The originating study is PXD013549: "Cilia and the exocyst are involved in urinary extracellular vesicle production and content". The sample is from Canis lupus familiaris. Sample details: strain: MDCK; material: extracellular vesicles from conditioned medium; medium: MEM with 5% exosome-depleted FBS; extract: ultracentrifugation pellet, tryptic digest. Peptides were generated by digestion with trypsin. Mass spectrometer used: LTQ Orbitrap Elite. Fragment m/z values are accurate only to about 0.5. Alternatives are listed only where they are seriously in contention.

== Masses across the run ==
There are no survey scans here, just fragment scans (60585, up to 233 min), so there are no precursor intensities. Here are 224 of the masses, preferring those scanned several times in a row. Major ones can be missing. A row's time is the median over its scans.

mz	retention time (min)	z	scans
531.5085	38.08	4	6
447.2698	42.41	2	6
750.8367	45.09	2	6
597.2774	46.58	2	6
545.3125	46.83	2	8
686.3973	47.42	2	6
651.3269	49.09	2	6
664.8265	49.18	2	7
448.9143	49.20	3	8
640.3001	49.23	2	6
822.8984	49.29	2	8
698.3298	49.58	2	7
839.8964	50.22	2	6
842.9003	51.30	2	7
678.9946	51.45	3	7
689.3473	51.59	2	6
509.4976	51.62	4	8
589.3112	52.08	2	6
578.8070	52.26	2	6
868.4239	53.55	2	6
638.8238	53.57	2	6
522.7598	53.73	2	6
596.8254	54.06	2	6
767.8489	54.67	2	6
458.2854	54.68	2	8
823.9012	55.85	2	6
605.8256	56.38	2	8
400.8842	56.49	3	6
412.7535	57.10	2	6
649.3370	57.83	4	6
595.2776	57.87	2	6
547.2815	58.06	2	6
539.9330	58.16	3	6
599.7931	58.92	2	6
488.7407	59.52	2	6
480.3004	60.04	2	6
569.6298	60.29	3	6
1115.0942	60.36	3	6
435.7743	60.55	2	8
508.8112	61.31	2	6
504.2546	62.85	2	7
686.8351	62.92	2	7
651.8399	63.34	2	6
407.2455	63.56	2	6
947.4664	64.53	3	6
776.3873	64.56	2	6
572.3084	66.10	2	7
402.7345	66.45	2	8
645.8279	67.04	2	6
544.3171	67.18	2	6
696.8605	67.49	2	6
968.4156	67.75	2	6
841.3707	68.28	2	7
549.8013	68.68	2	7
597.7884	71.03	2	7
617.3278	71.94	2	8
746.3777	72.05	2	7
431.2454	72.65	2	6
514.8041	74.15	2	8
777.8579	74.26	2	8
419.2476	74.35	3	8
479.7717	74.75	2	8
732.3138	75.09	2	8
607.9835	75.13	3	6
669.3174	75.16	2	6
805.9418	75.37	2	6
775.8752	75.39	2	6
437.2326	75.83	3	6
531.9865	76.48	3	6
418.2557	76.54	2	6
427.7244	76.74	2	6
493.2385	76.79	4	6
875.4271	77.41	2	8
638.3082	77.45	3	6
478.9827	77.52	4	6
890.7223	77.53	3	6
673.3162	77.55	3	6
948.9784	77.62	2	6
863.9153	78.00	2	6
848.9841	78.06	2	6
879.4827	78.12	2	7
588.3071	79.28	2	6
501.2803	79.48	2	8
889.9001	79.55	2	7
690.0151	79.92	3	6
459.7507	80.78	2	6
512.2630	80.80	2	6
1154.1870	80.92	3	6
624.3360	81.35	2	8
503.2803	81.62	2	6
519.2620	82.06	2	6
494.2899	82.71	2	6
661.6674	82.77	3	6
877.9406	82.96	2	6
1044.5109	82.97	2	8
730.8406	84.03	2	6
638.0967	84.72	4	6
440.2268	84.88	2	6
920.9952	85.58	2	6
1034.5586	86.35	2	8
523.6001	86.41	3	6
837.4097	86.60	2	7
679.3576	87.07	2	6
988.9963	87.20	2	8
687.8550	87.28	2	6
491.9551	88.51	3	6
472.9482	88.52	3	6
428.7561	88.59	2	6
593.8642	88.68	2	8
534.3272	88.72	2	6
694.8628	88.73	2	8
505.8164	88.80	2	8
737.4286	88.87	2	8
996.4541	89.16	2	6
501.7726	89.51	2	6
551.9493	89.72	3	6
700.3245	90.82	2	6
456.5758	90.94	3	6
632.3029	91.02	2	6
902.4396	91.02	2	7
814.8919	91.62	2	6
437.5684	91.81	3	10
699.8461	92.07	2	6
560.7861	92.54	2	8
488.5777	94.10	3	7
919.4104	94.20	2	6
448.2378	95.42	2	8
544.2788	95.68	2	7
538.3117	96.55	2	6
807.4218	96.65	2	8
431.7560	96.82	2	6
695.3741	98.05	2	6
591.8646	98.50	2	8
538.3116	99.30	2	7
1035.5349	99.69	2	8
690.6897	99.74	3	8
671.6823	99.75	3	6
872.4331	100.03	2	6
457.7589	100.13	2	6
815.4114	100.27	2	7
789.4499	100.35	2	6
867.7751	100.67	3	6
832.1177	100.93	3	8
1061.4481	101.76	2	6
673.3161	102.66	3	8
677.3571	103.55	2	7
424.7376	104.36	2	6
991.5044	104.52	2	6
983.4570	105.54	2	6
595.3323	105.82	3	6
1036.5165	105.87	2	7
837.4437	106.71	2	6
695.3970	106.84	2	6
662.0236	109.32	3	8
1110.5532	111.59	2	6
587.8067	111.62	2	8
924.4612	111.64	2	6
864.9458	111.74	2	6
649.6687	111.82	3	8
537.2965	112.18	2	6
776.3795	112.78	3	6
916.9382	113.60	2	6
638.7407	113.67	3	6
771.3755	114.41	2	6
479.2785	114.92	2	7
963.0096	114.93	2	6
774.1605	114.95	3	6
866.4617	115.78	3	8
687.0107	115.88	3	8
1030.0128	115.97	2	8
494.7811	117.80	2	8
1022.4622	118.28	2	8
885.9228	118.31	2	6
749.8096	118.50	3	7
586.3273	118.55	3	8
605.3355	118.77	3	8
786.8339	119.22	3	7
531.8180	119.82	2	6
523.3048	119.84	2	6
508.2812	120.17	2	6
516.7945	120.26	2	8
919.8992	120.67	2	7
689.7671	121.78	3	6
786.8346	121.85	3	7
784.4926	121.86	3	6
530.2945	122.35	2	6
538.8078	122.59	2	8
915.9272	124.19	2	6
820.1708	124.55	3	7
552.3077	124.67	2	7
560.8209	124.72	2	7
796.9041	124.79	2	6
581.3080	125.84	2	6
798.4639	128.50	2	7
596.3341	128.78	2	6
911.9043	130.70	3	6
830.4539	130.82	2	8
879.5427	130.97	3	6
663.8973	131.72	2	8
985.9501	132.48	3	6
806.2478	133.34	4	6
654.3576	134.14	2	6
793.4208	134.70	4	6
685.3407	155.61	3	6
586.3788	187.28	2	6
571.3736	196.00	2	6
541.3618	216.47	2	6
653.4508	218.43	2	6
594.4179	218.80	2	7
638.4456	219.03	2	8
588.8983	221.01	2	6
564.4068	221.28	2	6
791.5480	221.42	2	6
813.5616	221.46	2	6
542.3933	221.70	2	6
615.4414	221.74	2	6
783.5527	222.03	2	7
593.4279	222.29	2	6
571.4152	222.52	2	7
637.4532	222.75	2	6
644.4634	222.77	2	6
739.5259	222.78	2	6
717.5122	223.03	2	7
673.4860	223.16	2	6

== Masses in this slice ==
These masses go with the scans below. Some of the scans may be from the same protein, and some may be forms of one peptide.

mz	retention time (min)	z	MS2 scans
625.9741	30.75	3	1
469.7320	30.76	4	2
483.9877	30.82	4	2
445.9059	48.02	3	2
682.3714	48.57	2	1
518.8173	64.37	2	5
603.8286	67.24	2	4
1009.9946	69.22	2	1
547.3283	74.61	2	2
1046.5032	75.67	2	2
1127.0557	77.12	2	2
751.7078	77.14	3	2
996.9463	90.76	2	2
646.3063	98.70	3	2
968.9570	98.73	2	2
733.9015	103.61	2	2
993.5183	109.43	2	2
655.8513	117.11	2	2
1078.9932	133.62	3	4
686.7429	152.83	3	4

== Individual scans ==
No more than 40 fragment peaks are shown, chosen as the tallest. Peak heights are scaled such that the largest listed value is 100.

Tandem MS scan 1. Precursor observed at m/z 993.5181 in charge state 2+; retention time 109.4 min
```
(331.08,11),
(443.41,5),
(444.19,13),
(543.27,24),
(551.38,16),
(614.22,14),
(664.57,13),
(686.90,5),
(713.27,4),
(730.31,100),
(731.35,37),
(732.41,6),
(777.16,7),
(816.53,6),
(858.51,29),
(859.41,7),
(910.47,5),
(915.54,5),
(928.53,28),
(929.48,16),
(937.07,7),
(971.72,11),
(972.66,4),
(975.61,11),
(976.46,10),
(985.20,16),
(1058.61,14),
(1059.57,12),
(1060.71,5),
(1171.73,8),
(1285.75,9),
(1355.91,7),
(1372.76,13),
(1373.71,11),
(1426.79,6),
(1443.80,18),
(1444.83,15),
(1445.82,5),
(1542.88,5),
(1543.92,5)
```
Best candidate: [Acetyl]-AC[Carbamidomethyl]GLVASNLSLKPGQC[Carbamidomethyl]LR - secure
Annotated peaks:
b3	331.08
b4	444.19
b5	543.27
b6	614.22
y12++	686.90
y6	730.31
y6 isotope	731.35
y7	858.51
y7 isotope	859.41
b9-H2O	910.47
b9	928.53
b9 isotope	929.48
y17++	937.07
y8	971.72
y8 isotope	972.66
y9	1058.61
y10	1171.73
y11	1285.75
y12	1372.76
y12 isotope	1373.71
y13-NH3	1426.79
y13	1443.80
y13 isotope	1444.83
y14	1542.88
y14 isotope	1543.92

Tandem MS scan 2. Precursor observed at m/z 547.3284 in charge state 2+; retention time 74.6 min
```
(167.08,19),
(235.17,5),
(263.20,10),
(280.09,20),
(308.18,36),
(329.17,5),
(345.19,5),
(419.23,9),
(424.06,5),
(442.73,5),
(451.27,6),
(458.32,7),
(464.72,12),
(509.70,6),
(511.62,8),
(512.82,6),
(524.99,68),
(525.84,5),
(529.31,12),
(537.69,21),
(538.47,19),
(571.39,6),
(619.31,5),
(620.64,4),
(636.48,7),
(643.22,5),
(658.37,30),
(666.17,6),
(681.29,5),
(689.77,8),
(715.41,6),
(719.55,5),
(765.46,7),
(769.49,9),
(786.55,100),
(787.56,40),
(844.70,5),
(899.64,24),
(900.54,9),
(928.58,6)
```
Best candidate: [Carbamidomethyl]-HLQSIILGR - uncertain; alternatively H[Carbamidomethyl]LQSIILGR - uncertain
Annotated peaks (top candidate):
a1	167.08
a2	280.09
b2	308.18
y3	345.19
b3-NH3	419.23
y4	458.32
y5	571.39
b5-NH3	619.31
b5	636.48
y6	658.37
y7-NH3	769.49
y7	786.55
y7 isotope	787.56
b7-H2O	844.70
y8	899.64
y8 isotope	900.54

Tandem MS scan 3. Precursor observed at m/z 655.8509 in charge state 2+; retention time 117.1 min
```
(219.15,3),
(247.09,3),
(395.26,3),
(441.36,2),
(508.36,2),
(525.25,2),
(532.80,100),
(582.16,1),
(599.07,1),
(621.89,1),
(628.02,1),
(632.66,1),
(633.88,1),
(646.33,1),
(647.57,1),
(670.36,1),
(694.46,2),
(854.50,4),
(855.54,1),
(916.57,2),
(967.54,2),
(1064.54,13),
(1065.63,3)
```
Best candidate: FVPLC[Carbamidomethyl]SVLYGR - secure
Annotated peaks:
a2	219.15
b2	247.09
y3	395.26
y4	508.36
y9++	532.80
y6	694.46
y7	854.50
y7 isotope	855.54
b8	916.57
y9	1064.54
y9 isotope	1065.63

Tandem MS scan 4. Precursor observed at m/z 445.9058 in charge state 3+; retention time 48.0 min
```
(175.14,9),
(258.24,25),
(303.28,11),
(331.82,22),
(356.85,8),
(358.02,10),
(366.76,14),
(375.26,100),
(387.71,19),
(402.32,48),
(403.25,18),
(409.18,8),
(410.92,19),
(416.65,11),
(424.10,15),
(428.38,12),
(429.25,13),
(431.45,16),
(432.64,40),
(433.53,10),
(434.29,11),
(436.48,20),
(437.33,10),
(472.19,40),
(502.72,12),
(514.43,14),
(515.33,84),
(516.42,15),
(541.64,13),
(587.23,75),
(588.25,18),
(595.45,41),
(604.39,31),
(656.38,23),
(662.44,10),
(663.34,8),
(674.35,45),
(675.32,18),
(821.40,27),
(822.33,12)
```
Best candidate: READDSFLVRK - secure
Annotated peaks:
y4++ or a2	258.24
y2	303.28
y5++	331.82
y6++	375.26
y3	402.32
y3 isotope	403.25
y7++	432.64
b4	472.19
y4	515.33
y4 isotope	516.42
b5	587.23
b5 isotope	588.25
b10++	595.45
y5	662.44
b6	674.35
b6 isotope	675.32
b7	821.40
b7 isotope	822.33

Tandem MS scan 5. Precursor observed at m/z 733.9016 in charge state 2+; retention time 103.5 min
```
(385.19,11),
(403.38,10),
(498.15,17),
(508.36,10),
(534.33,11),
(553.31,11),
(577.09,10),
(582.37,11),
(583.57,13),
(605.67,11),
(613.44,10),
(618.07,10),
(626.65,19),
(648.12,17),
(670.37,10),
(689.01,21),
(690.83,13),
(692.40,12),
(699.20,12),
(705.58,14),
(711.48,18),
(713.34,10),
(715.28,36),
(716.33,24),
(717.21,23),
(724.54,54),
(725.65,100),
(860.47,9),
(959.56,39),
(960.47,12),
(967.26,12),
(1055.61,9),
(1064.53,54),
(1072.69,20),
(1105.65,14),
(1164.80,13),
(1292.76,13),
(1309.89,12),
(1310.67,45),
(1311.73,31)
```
Compared with scan 3, this peptide measures about 156.10 Da heavier. Shared peaks include that scan's y4 and y9. Moved by the same mass: scan 3's b2 to 403.38 (b3 here), b8 to 1072.69 (b9 here).
Best candidate: RFVPLC[Carbamidomethyl]SVLYGR - secure
Annotated peaks:
b3-H2O	385.19
b3	403.38
y4	508.36
y10++	582.37
b5	613.44
precursor-H2O++	724.54
b7	860.47
b8	959.56
b8 isotope	960.47
b9-NH3	1055.61
y9	1064.53
b9	1072.69
b11	1292.76
y11	1310.67
y11 isotope	1311.73

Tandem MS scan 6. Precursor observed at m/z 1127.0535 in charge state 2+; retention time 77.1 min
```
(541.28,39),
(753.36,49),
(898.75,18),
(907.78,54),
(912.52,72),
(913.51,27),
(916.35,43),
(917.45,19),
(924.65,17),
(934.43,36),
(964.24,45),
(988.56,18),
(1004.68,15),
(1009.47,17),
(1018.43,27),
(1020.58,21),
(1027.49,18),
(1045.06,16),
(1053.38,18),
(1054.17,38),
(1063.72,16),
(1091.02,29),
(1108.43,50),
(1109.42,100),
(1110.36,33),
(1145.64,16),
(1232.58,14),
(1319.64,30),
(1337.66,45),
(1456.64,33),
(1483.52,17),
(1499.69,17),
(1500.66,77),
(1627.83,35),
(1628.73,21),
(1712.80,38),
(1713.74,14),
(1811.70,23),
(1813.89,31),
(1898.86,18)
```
Best candidate: NVIIWGNHSSTQYPDVSHAK - secure
Annotated peaks:
y5	541.28
y7	753.36
y16++	907.78
y8	916.35
b8	934.43
y17++	964.24
b18-H2O++	1009.47
b18++	1018.43
y18++	1020.58
y9-NH3	1027.49
b19++	1054.17
b10	1108.43
y10	1145.64
y11	1232.58
y12	1319.64
b12	1337.66
y13	1456.64
b13	1500.66
y15	1627.83
y15 isotope	1628.73
b15	1712.80
b15 isotope	1713.74
b16	1811.70
y16	1813.89
b17	1898.86

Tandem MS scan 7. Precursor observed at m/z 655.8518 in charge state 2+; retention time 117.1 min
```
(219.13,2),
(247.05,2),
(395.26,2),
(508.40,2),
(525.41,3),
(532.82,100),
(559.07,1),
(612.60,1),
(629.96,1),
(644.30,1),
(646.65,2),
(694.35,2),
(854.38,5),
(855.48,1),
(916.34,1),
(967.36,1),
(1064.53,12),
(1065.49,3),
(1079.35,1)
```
The same precursor as scan 3 and at about the same time. The peaks in common include that scan's y3, y6, y7, y9 and y9++.
Best candidate: FVPLC[Carbamidomethyl]SVLYGR - secure
Annotated peaks:
a2	219.13
y3	395.26
y9++	532.82
y6	694.35
y7	854.38
y7 isotope	855.48
y9	1064.53
y9 isotope	1065.49

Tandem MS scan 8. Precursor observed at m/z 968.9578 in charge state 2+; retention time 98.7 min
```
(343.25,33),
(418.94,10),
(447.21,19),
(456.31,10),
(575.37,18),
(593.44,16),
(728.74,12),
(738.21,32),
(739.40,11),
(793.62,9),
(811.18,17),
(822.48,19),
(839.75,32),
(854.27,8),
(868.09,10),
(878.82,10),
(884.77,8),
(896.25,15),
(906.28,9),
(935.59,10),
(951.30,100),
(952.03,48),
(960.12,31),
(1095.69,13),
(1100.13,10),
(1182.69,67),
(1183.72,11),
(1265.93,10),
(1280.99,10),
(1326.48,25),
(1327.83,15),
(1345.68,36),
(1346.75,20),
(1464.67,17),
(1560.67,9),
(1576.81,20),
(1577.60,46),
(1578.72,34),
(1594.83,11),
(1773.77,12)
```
Best candidate: QMGFQYSC[Carbamidomethyl]INDHLPVK - secure
Annotated peaks:
y3	343.25
b4-NH3	447.21
y4	456.31
b5-NH3 or y5-H2O	575.37
y5	593.44
y13++	811.18
y7	822.48
y14++	839.75
b15++ or y15-H2O++	896.25
y8	935.59
precursor-H2O++	960.12
y9	1095.69
y10	1182.69
y10 isotope	1183.72
b11-H2O	1326.48
y11	1345.68
y11 isotope	1346.75
b12-NH3	1464.67
b13-H2O	1576.81
b13	1594.83
b15-NH3	1773.77

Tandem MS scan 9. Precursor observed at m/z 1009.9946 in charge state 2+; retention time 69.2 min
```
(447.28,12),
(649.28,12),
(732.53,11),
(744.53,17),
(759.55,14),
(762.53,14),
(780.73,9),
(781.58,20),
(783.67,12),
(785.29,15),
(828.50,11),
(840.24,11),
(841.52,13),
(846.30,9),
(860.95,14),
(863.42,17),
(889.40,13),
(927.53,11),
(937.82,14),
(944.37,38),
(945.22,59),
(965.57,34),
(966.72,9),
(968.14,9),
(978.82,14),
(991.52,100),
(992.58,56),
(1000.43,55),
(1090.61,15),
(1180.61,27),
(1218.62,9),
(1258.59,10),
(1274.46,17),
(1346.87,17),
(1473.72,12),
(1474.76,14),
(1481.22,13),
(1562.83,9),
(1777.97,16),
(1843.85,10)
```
Best candidate: no confident match

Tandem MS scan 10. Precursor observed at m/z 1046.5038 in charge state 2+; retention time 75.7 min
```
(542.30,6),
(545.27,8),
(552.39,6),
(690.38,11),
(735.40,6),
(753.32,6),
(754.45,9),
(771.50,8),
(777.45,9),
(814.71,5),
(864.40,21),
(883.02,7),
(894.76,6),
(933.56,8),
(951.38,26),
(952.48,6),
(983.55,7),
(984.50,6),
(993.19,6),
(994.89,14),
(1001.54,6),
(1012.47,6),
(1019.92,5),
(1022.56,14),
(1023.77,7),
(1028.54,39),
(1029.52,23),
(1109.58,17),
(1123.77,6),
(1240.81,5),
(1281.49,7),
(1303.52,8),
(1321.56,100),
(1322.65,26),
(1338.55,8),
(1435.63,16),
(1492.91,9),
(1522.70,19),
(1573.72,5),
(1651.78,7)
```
Best candidate: ILTLESNPDSASSSC[Carbamidomethyl]QINR - secure
Annotated peaks:
a5	542.30
b5-H2O	552.39
y5	690.38
b7-NH3	754.45
b7	771.50
y6	777.45
y7	864.40
y16++	883.02
y17++ or y8-H2O	933.56
y8	951.38
y8 isotope	952.48
b9	983.55
y9	1022.56
y10	1109.58
y12-H2O	1303.52
y12	1321.56
y12 isotope	1322.65
y13	1435.63
y14	1522.70
y15	1651.78

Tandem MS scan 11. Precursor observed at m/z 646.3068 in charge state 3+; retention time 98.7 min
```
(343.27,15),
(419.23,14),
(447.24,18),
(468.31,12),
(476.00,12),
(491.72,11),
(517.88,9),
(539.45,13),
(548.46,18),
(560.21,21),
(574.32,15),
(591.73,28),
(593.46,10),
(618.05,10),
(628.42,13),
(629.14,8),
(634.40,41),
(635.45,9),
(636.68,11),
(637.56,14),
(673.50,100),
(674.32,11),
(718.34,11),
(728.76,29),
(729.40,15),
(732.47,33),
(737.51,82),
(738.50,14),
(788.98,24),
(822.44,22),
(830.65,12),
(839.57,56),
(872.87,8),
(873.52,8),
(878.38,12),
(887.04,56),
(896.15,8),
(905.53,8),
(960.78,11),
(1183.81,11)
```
The same neutral mass as scan 8, at another charge and at about the same time. Recurring here: that scan's y3, y5, y7 and y14++.
Best candidate: QMGFQYSC[Carbamidomethyl]INDHLPVK - secure
Annotated peaks:
y3	343.27
b4-NH3	447.24
y8++	468.31
y9-H2O++	539.45
y9++	548.46
y14+++	560.21
b5-H2O	574.32
y10++	591.73
y5	593.46
y11++	673.50
b12-H2O++	732.47
y12++	737.51
b13-H2O++	788.98
y7	822.44
y14++	839.57
b15-H2O++	887.04
b15++ or y15-H2O++	896.15

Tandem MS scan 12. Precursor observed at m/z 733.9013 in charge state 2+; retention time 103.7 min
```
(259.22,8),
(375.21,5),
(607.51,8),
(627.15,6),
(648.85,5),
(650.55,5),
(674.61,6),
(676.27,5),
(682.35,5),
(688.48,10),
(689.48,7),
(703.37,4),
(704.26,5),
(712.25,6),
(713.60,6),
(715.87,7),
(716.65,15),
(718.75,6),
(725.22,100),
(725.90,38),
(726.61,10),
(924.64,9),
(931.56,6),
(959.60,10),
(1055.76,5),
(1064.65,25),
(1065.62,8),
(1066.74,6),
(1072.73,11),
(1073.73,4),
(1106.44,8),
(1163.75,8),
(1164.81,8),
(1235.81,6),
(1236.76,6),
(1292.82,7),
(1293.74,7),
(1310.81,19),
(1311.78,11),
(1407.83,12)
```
The same precursor as scan 5 and at about the same time. Recurring here: that scan's b8, b9, y9 and y11.
Best candidate: RFVPLC[Carbamidomethyl]SVLYGR - secure
Annotated peaks:
y5	607.51
precursor-H2O++	725.22
a8	931.56
b8	959.60
b9-NH3	1055.76
y9	1064.65
y9 isotope	1065.62
b9	1072.73
b9 isotope	1073.73
y10	1163.75
b10	1235.81
b10 isotope	1236.76
y11-NH3	1293.74
y11	1310.81
y11 isotope	1311.78

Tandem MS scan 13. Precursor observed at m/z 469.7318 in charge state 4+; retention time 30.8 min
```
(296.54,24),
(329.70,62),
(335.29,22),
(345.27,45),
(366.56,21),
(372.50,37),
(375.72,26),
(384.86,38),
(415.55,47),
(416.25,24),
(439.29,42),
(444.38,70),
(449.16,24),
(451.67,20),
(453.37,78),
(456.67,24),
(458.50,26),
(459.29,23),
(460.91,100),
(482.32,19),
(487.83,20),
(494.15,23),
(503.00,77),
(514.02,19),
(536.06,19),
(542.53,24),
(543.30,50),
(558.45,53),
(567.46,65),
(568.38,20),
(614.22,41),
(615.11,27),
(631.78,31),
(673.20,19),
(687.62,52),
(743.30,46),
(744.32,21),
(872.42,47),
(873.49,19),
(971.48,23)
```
Best candidate: ARGEEAEEVHGAHSAVAR - secure
Annotated peaks:
y3	345.27
b7++	372.50
y8++	384.86
y4	416.25
y9++	453.37
b14+++	487.83
y10++	503.00
b5	543.30
y11++	567.46
b6	614.22
y12++	631.78
b13++	687.62
b7	743.30
b7 isotope	744.32
b8	872.42
b8 isotope	873.49
b9	971.48

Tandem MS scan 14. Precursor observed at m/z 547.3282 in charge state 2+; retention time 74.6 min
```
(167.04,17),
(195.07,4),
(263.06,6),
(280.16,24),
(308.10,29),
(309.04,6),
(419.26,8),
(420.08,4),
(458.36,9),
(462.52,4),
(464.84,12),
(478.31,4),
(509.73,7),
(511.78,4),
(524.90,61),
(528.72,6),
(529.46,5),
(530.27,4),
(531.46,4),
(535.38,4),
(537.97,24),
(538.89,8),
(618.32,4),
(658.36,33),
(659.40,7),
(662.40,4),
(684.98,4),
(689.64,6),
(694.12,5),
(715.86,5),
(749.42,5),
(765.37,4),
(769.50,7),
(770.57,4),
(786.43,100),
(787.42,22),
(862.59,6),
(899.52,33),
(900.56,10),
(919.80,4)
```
Best candidate: [Carbamidomethyl]-HLQSIILGR - uncertain; alternatively H[Carbamidomethyl]LQSIILGR - uncertain
Annotated peaks (top candidate):
a1	167.04
b1	195.07
a2	280.16
b2	308.10
b3-NH3	419.26
y4	458.36
precursor-H2O++	537.97
b5-H2O	618.32
y6	658.36
y6 isotope	659.40
b6	749.42
y7-NH3	769.50
y7-NH3 isotope	770.57
y7	786.43
y7 isotope	787.42
b7	862.59
y8	899.52
y8 isotope	900.56

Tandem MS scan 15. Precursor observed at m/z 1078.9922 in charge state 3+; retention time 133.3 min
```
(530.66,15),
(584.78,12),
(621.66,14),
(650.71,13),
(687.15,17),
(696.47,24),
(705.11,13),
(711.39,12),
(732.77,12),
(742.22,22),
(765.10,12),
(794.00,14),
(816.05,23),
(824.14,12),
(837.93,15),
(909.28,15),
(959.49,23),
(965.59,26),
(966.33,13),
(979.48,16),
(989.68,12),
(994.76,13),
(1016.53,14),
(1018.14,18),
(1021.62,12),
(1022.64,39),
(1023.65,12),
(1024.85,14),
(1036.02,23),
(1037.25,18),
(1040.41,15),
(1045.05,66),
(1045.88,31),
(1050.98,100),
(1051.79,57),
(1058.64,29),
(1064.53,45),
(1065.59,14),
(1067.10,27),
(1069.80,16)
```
Best candidate: unknown

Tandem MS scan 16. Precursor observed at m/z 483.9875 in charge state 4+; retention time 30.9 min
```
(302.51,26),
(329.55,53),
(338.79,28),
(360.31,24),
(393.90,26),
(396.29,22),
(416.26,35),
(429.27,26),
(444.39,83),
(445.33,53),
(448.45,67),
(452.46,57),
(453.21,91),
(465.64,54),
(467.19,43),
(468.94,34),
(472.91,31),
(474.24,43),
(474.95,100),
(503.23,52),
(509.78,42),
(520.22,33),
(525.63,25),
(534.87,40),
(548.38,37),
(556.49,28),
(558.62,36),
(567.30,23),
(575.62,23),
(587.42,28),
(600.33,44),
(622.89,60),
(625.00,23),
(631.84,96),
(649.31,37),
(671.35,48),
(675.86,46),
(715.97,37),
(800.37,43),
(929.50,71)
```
Best candidate: [Carbamidomethyl]-ARGEEAEEVHGAHSAVAR - outside chance; alternatively ARGEE[Carbamidomethyl]AEEVHGAHSAVAR - outside chance; alternatively ARGE[Carbamidomethyl]EAEEVHGAHSAVAR - outside chance
Annotated peaks (top candidate):
y9+++	302.51
y4	416.26
y9++ or b4-H2O	453.21
y5	503.23
y11++	567.30
b5	600.33
y12++	631.84
b6	671.35
b13++	715.97
b7	800.37
b8	929.50

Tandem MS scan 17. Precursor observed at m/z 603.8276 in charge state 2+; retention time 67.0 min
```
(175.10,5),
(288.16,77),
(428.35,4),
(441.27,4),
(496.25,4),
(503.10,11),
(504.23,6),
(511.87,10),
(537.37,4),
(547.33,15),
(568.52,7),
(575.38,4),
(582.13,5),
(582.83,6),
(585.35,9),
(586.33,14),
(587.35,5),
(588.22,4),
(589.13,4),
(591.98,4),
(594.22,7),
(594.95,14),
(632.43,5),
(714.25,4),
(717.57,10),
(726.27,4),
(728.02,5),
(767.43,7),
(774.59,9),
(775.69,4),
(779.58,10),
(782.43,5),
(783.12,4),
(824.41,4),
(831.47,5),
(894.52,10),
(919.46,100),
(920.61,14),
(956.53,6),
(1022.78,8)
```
Best candidate: none found

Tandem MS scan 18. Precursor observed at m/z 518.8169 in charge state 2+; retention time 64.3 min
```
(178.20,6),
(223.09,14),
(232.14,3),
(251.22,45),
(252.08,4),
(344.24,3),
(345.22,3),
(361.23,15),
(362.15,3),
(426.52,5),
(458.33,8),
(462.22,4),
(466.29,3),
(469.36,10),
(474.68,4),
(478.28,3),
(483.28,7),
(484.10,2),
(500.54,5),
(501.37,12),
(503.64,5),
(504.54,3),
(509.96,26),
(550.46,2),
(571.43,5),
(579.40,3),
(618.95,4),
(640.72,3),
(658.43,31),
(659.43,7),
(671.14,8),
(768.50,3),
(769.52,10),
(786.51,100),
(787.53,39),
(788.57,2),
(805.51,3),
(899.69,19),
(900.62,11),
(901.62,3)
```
Best candidate: HLQSIILGR - secure
Annotated peaks:
a2	223.09
y2	232.14
b2	251.22
y3	345.22
b3-H2O	361.23
y4	458.33
b4	466.29
precursor-H2O++	509.96
y5	571.43
b5	579.40
y6	658.43
y6 isotope	659.43
y7-H2O	768.50
y7-NH3	769.52
y7	786.51
y7 isotope	787.53
b7	805.51
y8	899.69
y8 isotope	900.62

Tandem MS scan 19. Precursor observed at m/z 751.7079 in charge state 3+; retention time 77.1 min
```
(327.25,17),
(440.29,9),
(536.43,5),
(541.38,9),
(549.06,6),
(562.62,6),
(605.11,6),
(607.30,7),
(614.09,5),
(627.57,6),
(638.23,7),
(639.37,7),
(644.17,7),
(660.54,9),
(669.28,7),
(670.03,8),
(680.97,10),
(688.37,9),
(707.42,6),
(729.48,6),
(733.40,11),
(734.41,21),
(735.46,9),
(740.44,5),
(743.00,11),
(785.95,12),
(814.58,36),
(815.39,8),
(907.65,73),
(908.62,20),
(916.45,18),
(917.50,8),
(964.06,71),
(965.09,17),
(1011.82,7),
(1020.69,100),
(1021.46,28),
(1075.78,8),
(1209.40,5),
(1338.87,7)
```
Same neutral mass as scan 6, in a different charge state and at about the same time. The peaks in common include that scan's y5, y8, y16++, y17++ and y18++.
Best candidate: NVIIWGNHSSTQYPDVSHAK - secure
Annotated peaks:
b3	327.25
b4	440.29
y5	541.38
y6-H2O	638.23
y6-NH3	639.37
y12++ or b12-H2O++	660.54
b12++	669.28
y18+++	680.97
y14++	785.95
y15++	814.58
y16++	907.65
y8	916.45
y17++	964.06
y18++	1020.69

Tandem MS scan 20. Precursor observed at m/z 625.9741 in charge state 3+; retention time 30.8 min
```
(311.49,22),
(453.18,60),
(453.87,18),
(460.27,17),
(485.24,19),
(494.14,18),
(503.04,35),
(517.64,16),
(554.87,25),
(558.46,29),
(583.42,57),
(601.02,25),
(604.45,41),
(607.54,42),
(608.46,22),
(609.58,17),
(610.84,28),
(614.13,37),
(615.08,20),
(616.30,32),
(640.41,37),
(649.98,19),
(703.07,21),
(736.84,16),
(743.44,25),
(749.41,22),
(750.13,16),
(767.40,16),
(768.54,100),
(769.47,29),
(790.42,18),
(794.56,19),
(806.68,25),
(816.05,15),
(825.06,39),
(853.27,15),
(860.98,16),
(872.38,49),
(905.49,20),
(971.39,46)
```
The same neutral mass as scan 13, at another charge and at about the same time. Shared peaks include that scan's b6, b7, b8, b9, y9++ and y10++.
Best candidate: ARGEEAEEVHGAHSAVAR - secure
Annotated peaks:
y9++	453.18
y5-H2O	485.24
y10++	503.04
b10++	554.87
y11-H2O++	558.46
b11++	583.42
b6	614.13
b6 isotope	615.08
y6	640.41
b7	743.44
y8	768.54
y8 isotope	769.47
b16++ or y16-H2O++	816.05
y16++	825.06
b8	872.38
y9	905.49
b9	971.39

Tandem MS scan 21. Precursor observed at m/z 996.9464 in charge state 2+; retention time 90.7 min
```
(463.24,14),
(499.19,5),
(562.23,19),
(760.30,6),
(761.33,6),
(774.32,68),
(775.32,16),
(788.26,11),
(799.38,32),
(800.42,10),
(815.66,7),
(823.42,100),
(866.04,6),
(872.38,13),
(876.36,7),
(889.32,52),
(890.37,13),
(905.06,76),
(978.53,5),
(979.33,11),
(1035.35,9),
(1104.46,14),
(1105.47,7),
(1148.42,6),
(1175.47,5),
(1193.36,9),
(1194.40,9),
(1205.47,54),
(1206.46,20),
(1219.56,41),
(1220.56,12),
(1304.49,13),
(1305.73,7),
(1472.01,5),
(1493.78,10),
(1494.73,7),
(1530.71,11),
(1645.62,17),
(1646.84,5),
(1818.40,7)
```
Best candidate: ALYPDEVGC[Carbamidomethyl]VDPDVC[Carbamidomethyl]QR - secure
Annotated peaks:
y3	463.24
y4	562.23
a7	760.30
y6	774.32
y6 isotope	775.32
b7	788.26
y14++	823.42
y7-NH3	872.38
y7	889.32
y7 isotope	890.37
y15++	905.06
b10	1104.46
b10 isotope	1105.47
y9	1148.42
y10	1205.47
y10 isotope	1206.46
b11	1219.56
b11 isotope	1220.56
y11	1304.49
b14	1530.71
y14	1645.62

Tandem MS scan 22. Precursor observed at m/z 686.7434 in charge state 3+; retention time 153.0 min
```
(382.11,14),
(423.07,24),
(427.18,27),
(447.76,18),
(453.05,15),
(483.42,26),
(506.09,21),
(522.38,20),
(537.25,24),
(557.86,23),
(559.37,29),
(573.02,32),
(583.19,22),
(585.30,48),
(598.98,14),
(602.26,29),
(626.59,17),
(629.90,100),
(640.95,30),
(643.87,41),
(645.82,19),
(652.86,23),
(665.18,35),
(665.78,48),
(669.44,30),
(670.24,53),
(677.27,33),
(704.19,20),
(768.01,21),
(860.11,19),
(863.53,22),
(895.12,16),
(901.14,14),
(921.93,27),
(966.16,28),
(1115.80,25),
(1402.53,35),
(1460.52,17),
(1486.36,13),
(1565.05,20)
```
Best candidate: unassigned

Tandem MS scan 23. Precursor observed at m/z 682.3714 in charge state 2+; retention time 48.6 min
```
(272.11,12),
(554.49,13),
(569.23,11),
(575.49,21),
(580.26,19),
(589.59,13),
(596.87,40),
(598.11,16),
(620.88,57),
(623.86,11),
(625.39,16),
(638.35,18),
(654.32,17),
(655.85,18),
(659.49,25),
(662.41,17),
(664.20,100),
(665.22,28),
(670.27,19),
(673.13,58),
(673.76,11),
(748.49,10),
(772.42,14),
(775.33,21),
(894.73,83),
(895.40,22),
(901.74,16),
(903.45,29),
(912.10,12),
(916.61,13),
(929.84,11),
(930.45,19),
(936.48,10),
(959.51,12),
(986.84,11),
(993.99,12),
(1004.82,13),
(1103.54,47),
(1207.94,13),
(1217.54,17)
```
Best candidate: RFQTEIQTVNK - secure
Annotated peaks:
b5	662.41
precursor-H2O++	673.13
b6	775.33
b7	903.45
b9	1103.54
b10	1217.54

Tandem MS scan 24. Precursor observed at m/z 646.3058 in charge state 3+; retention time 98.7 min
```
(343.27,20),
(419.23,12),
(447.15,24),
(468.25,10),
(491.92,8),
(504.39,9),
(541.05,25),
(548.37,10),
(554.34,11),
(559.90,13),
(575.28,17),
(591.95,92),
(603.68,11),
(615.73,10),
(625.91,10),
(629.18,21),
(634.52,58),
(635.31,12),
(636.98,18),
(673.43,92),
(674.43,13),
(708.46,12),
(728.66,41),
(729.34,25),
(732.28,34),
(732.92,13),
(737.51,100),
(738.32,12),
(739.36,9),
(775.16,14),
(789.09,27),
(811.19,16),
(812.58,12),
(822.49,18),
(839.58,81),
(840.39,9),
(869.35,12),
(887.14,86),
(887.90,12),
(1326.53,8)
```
The same precursor as scan 11 and at about the same time. Shared peaks include scan 11's y3, y7, y8++, y9++, y10++, y11++, y12++ and y14++.
Best candidate: QMGFQYSC[Carbamidomethyl]INDHLPVK - secure
Annotated peaks:
y3	343.27
b4-NH3	447.15
y8++	468.25
y12+++	491.92
y13+++	541.05
y9++	548.37
b5-NH3 or y5-H2O	575.28
y10++	591.95
y15+++	603.68
b10++	615.73
y11++	673.43
y6	708.46
b12-H2O++	732.28
y12++	737.51
b13-H2O++	789.09
y13++	811.19
y7	822.49
y14++	839.58
b15-H2O++	887.14
b11-H2O	1326.53

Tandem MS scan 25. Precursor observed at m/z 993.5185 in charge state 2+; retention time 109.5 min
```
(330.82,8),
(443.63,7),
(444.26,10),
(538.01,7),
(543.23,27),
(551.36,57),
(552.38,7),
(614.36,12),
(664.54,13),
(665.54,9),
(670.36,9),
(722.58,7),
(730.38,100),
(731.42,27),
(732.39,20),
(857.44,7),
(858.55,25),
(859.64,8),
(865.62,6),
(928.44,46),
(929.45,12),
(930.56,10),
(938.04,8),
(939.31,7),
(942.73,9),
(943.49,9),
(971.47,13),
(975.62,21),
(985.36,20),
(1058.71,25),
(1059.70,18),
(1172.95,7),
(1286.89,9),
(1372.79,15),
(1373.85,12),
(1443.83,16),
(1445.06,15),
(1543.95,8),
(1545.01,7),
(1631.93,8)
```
Same precursor as scan 1 and at about the same time. The peaks in common include that scan's b6, b9, y6, y7, y8, y9, y12 and y13.
Best candidate: [Acetyl]-AC[Carbamidomethyl]GLVASNLSLKPGQC[Carbamidomethyl]LR - secure
Annotated peaks:
b4	444.26
b5	543.23
b6	614.36
y13++	722.58
y6	730.38
y6 isotope	731.42
y16++	857.44
y7	858.55
y7 isotope	859.64
b9	928.44
b9 isotope	929.45
y8	971.47
precursor-NH3++	985.36
y9	1058.71
y9 isotope	1059.70
y12	1372.79
y12 isotope	1373.85
y13	1443.83

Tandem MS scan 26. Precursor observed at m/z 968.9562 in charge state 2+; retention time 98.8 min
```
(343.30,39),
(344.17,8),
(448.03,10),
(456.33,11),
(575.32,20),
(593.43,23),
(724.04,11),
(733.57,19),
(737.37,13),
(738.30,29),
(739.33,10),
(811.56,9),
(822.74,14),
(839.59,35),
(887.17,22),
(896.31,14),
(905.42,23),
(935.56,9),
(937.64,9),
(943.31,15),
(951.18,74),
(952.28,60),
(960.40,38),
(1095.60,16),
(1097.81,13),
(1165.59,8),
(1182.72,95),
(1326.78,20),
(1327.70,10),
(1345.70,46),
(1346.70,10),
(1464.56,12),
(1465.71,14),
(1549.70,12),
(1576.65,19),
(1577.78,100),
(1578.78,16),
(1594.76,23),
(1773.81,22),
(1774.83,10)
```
Same neutral mass as scan 11, at another charge and at about the same time. The peaks in common include that scan's y3, y5 and y14++.
Best candidate: QMGFQYSC[Carbamidomethyl]INDHLPVK - secure
Annotated peaks:
y3	343.30
y4	456.33
b5-NH3	575.32
y5	593.43
b6-H2O	737.37
b6-NH3	738.30
b6-NH3 isotope	739.33
y14++	839.59
y8	935.56
precursor-H2O++	960.40
y9	1095.60
y10-NH3	1165.59
y10	1182.72
y11	1345.70
y11 isotope	1346.70
b12-NH3	1464.56
b13-H2O	1576.65
b13-NH3	1577.78
b13-NH3 isotope	1578.78
b13	1594.76
b15-NH3	1773.81
b15-NH3 isotope	1774.83

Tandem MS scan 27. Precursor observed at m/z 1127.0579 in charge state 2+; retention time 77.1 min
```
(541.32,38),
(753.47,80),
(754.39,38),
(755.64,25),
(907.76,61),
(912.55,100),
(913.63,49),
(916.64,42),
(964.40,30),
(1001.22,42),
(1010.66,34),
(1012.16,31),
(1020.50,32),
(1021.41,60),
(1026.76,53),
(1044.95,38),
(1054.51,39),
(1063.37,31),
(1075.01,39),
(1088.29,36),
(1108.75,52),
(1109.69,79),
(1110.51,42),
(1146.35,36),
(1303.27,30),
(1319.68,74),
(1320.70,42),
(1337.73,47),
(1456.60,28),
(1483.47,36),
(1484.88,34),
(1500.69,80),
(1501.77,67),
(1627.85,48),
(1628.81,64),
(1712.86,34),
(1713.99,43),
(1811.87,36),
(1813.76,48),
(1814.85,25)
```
The same neutral mass as scan 19, in a different charge state and at about the same time. The peaks in common include that scan's y5, y8, y16++, y17++ and y18++.
Best candidate: NVIIWGNHSSTQYPDVSHAK - secure
Annotated peaks:
y5	541.32
y7	753.47
y7 isotope	754.39
y16++	907.76
y8	916.64
y17++	964.40
y18++	1020.50
b9	1021.41
b10	1108.75
y12	1319.68
y12 isotope	1320.70
b12	1337.73
y13	1456.60
b13	1500.69
b13 isotope	1501.77
y15	1627.85
b15	1712.86
b15 isotope	1713.99
b16	1811.87
y16	1813.76
y16 isotope	1814.85

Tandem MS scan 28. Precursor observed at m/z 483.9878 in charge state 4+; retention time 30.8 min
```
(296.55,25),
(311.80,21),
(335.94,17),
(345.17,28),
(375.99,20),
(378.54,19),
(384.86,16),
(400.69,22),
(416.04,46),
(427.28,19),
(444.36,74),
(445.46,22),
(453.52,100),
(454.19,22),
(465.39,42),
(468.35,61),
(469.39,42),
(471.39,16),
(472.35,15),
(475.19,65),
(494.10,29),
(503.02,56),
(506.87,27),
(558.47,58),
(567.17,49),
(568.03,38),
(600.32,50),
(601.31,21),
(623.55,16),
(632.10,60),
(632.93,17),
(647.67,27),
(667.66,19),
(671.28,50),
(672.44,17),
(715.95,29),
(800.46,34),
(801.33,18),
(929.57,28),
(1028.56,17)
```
Best candidate: [Carbamidomethyl]-ARGEEAEEVHGAHSAVAR - uncertain; alternatively ARGE[Carbamidomethyl]EAEEVHGAHSAVAR - outside chance; alternatively ARGEE[Carbamidomethyl]AEEVHGAHSAVAR - outside chance
Annotated peaks (top candidate):
y10+++ or b6++	335.94
y3	345.17
y11+++	378.54
y8++	384.86
b7++	400.69
y4	416.04
y9++	453.52
b4-NH3	454.19
b8++	465.39
b4	471.39
y10++ or y5	503.02
y11++	567.17
b5	600.32
b5 isotope	601.31
y12++	632.10
b12++	647.67
y13++	667.66
b6	671.28
b6 isotope	672.44
b13++	715.95
b7	800.46
b7 isotope	801.33
b8	929.57
b9	1028.56

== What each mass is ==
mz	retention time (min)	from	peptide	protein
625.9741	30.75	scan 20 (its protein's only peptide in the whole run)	ARGEEAEEVHGAHSAVAR	Syntaxin 11 (A0A8C0Q5P2) (rests on one peptide)
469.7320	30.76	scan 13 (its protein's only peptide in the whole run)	ARGEEAEEVHGAHSAVAR	Syntaxin 11 (A0A8C0Q5P2) (rests on one peptide)
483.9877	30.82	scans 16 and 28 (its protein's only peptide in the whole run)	[Carbamidomethyl]-ARGEEAEEVHGAHSAVAR (only a guess)	Syntaxin 11 (A0A8C0Q5P2), if the peptide is right (rests on one peptide)
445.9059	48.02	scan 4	READDSFLVRK	CD82
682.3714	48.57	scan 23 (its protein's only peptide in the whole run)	RFQTEIQTVNK	DARS1 (rests on one peptide)
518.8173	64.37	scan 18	HLQSIILGR	BST1
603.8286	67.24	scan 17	unknown	-
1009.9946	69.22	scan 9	unknown	-
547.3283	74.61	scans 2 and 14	[Carbamidomethyl]-HLQSIILGR (site uncertain)	BST1
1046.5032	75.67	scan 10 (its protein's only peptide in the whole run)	ILTLESNPDSASSSC[Carbamidomethyl]QINR	STRN (rests on one peptide)
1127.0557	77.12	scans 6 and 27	NVIIWGNHSSTQYPDVSHAK	MDH1
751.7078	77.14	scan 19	NVIIWGNHSSTQYPDVSHAK	MDH1
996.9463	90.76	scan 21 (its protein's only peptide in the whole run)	ALYPDEVGC[Carbamidomethyl]VDPDVC[Carbamidomethyl]QR	Sodium/mannose cotransporter SLC5A10 (A0A8C0PDJ1) (rests on one peptide)
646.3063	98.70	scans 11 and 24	QMGFQYSC[Carbamidomethyl]INDHLPVK	BST1
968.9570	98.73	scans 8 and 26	QMGFQYSC[Carbamidomethyl]INDHLPVK	BST1
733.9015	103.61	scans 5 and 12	RFVPLC[Carbamidomethyl]SVLYGR	BST1
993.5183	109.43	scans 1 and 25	[Acetyl]-AC[Carbamidomethyl]GLVASNLSLKPGQC[Carbamidomethyl]LR	Galectin (A0A8C0QJS6)
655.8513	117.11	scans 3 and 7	FVPLC[Carbamidomethyl]SVLYGR	BST1
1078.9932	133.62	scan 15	unknown	-
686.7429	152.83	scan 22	unknown	-

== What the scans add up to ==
- Scans 2, 3, 5, 7, 8, 11, 12, 14, 18, 24 and 26: 4 peptides of ADP-ribosyl cyclase/cyclic ADP-ribose hydrolase (BST1, A0A8C0SEW5). These scans cover residues 36-44, 119-130 and 246-261 of its 328 residues.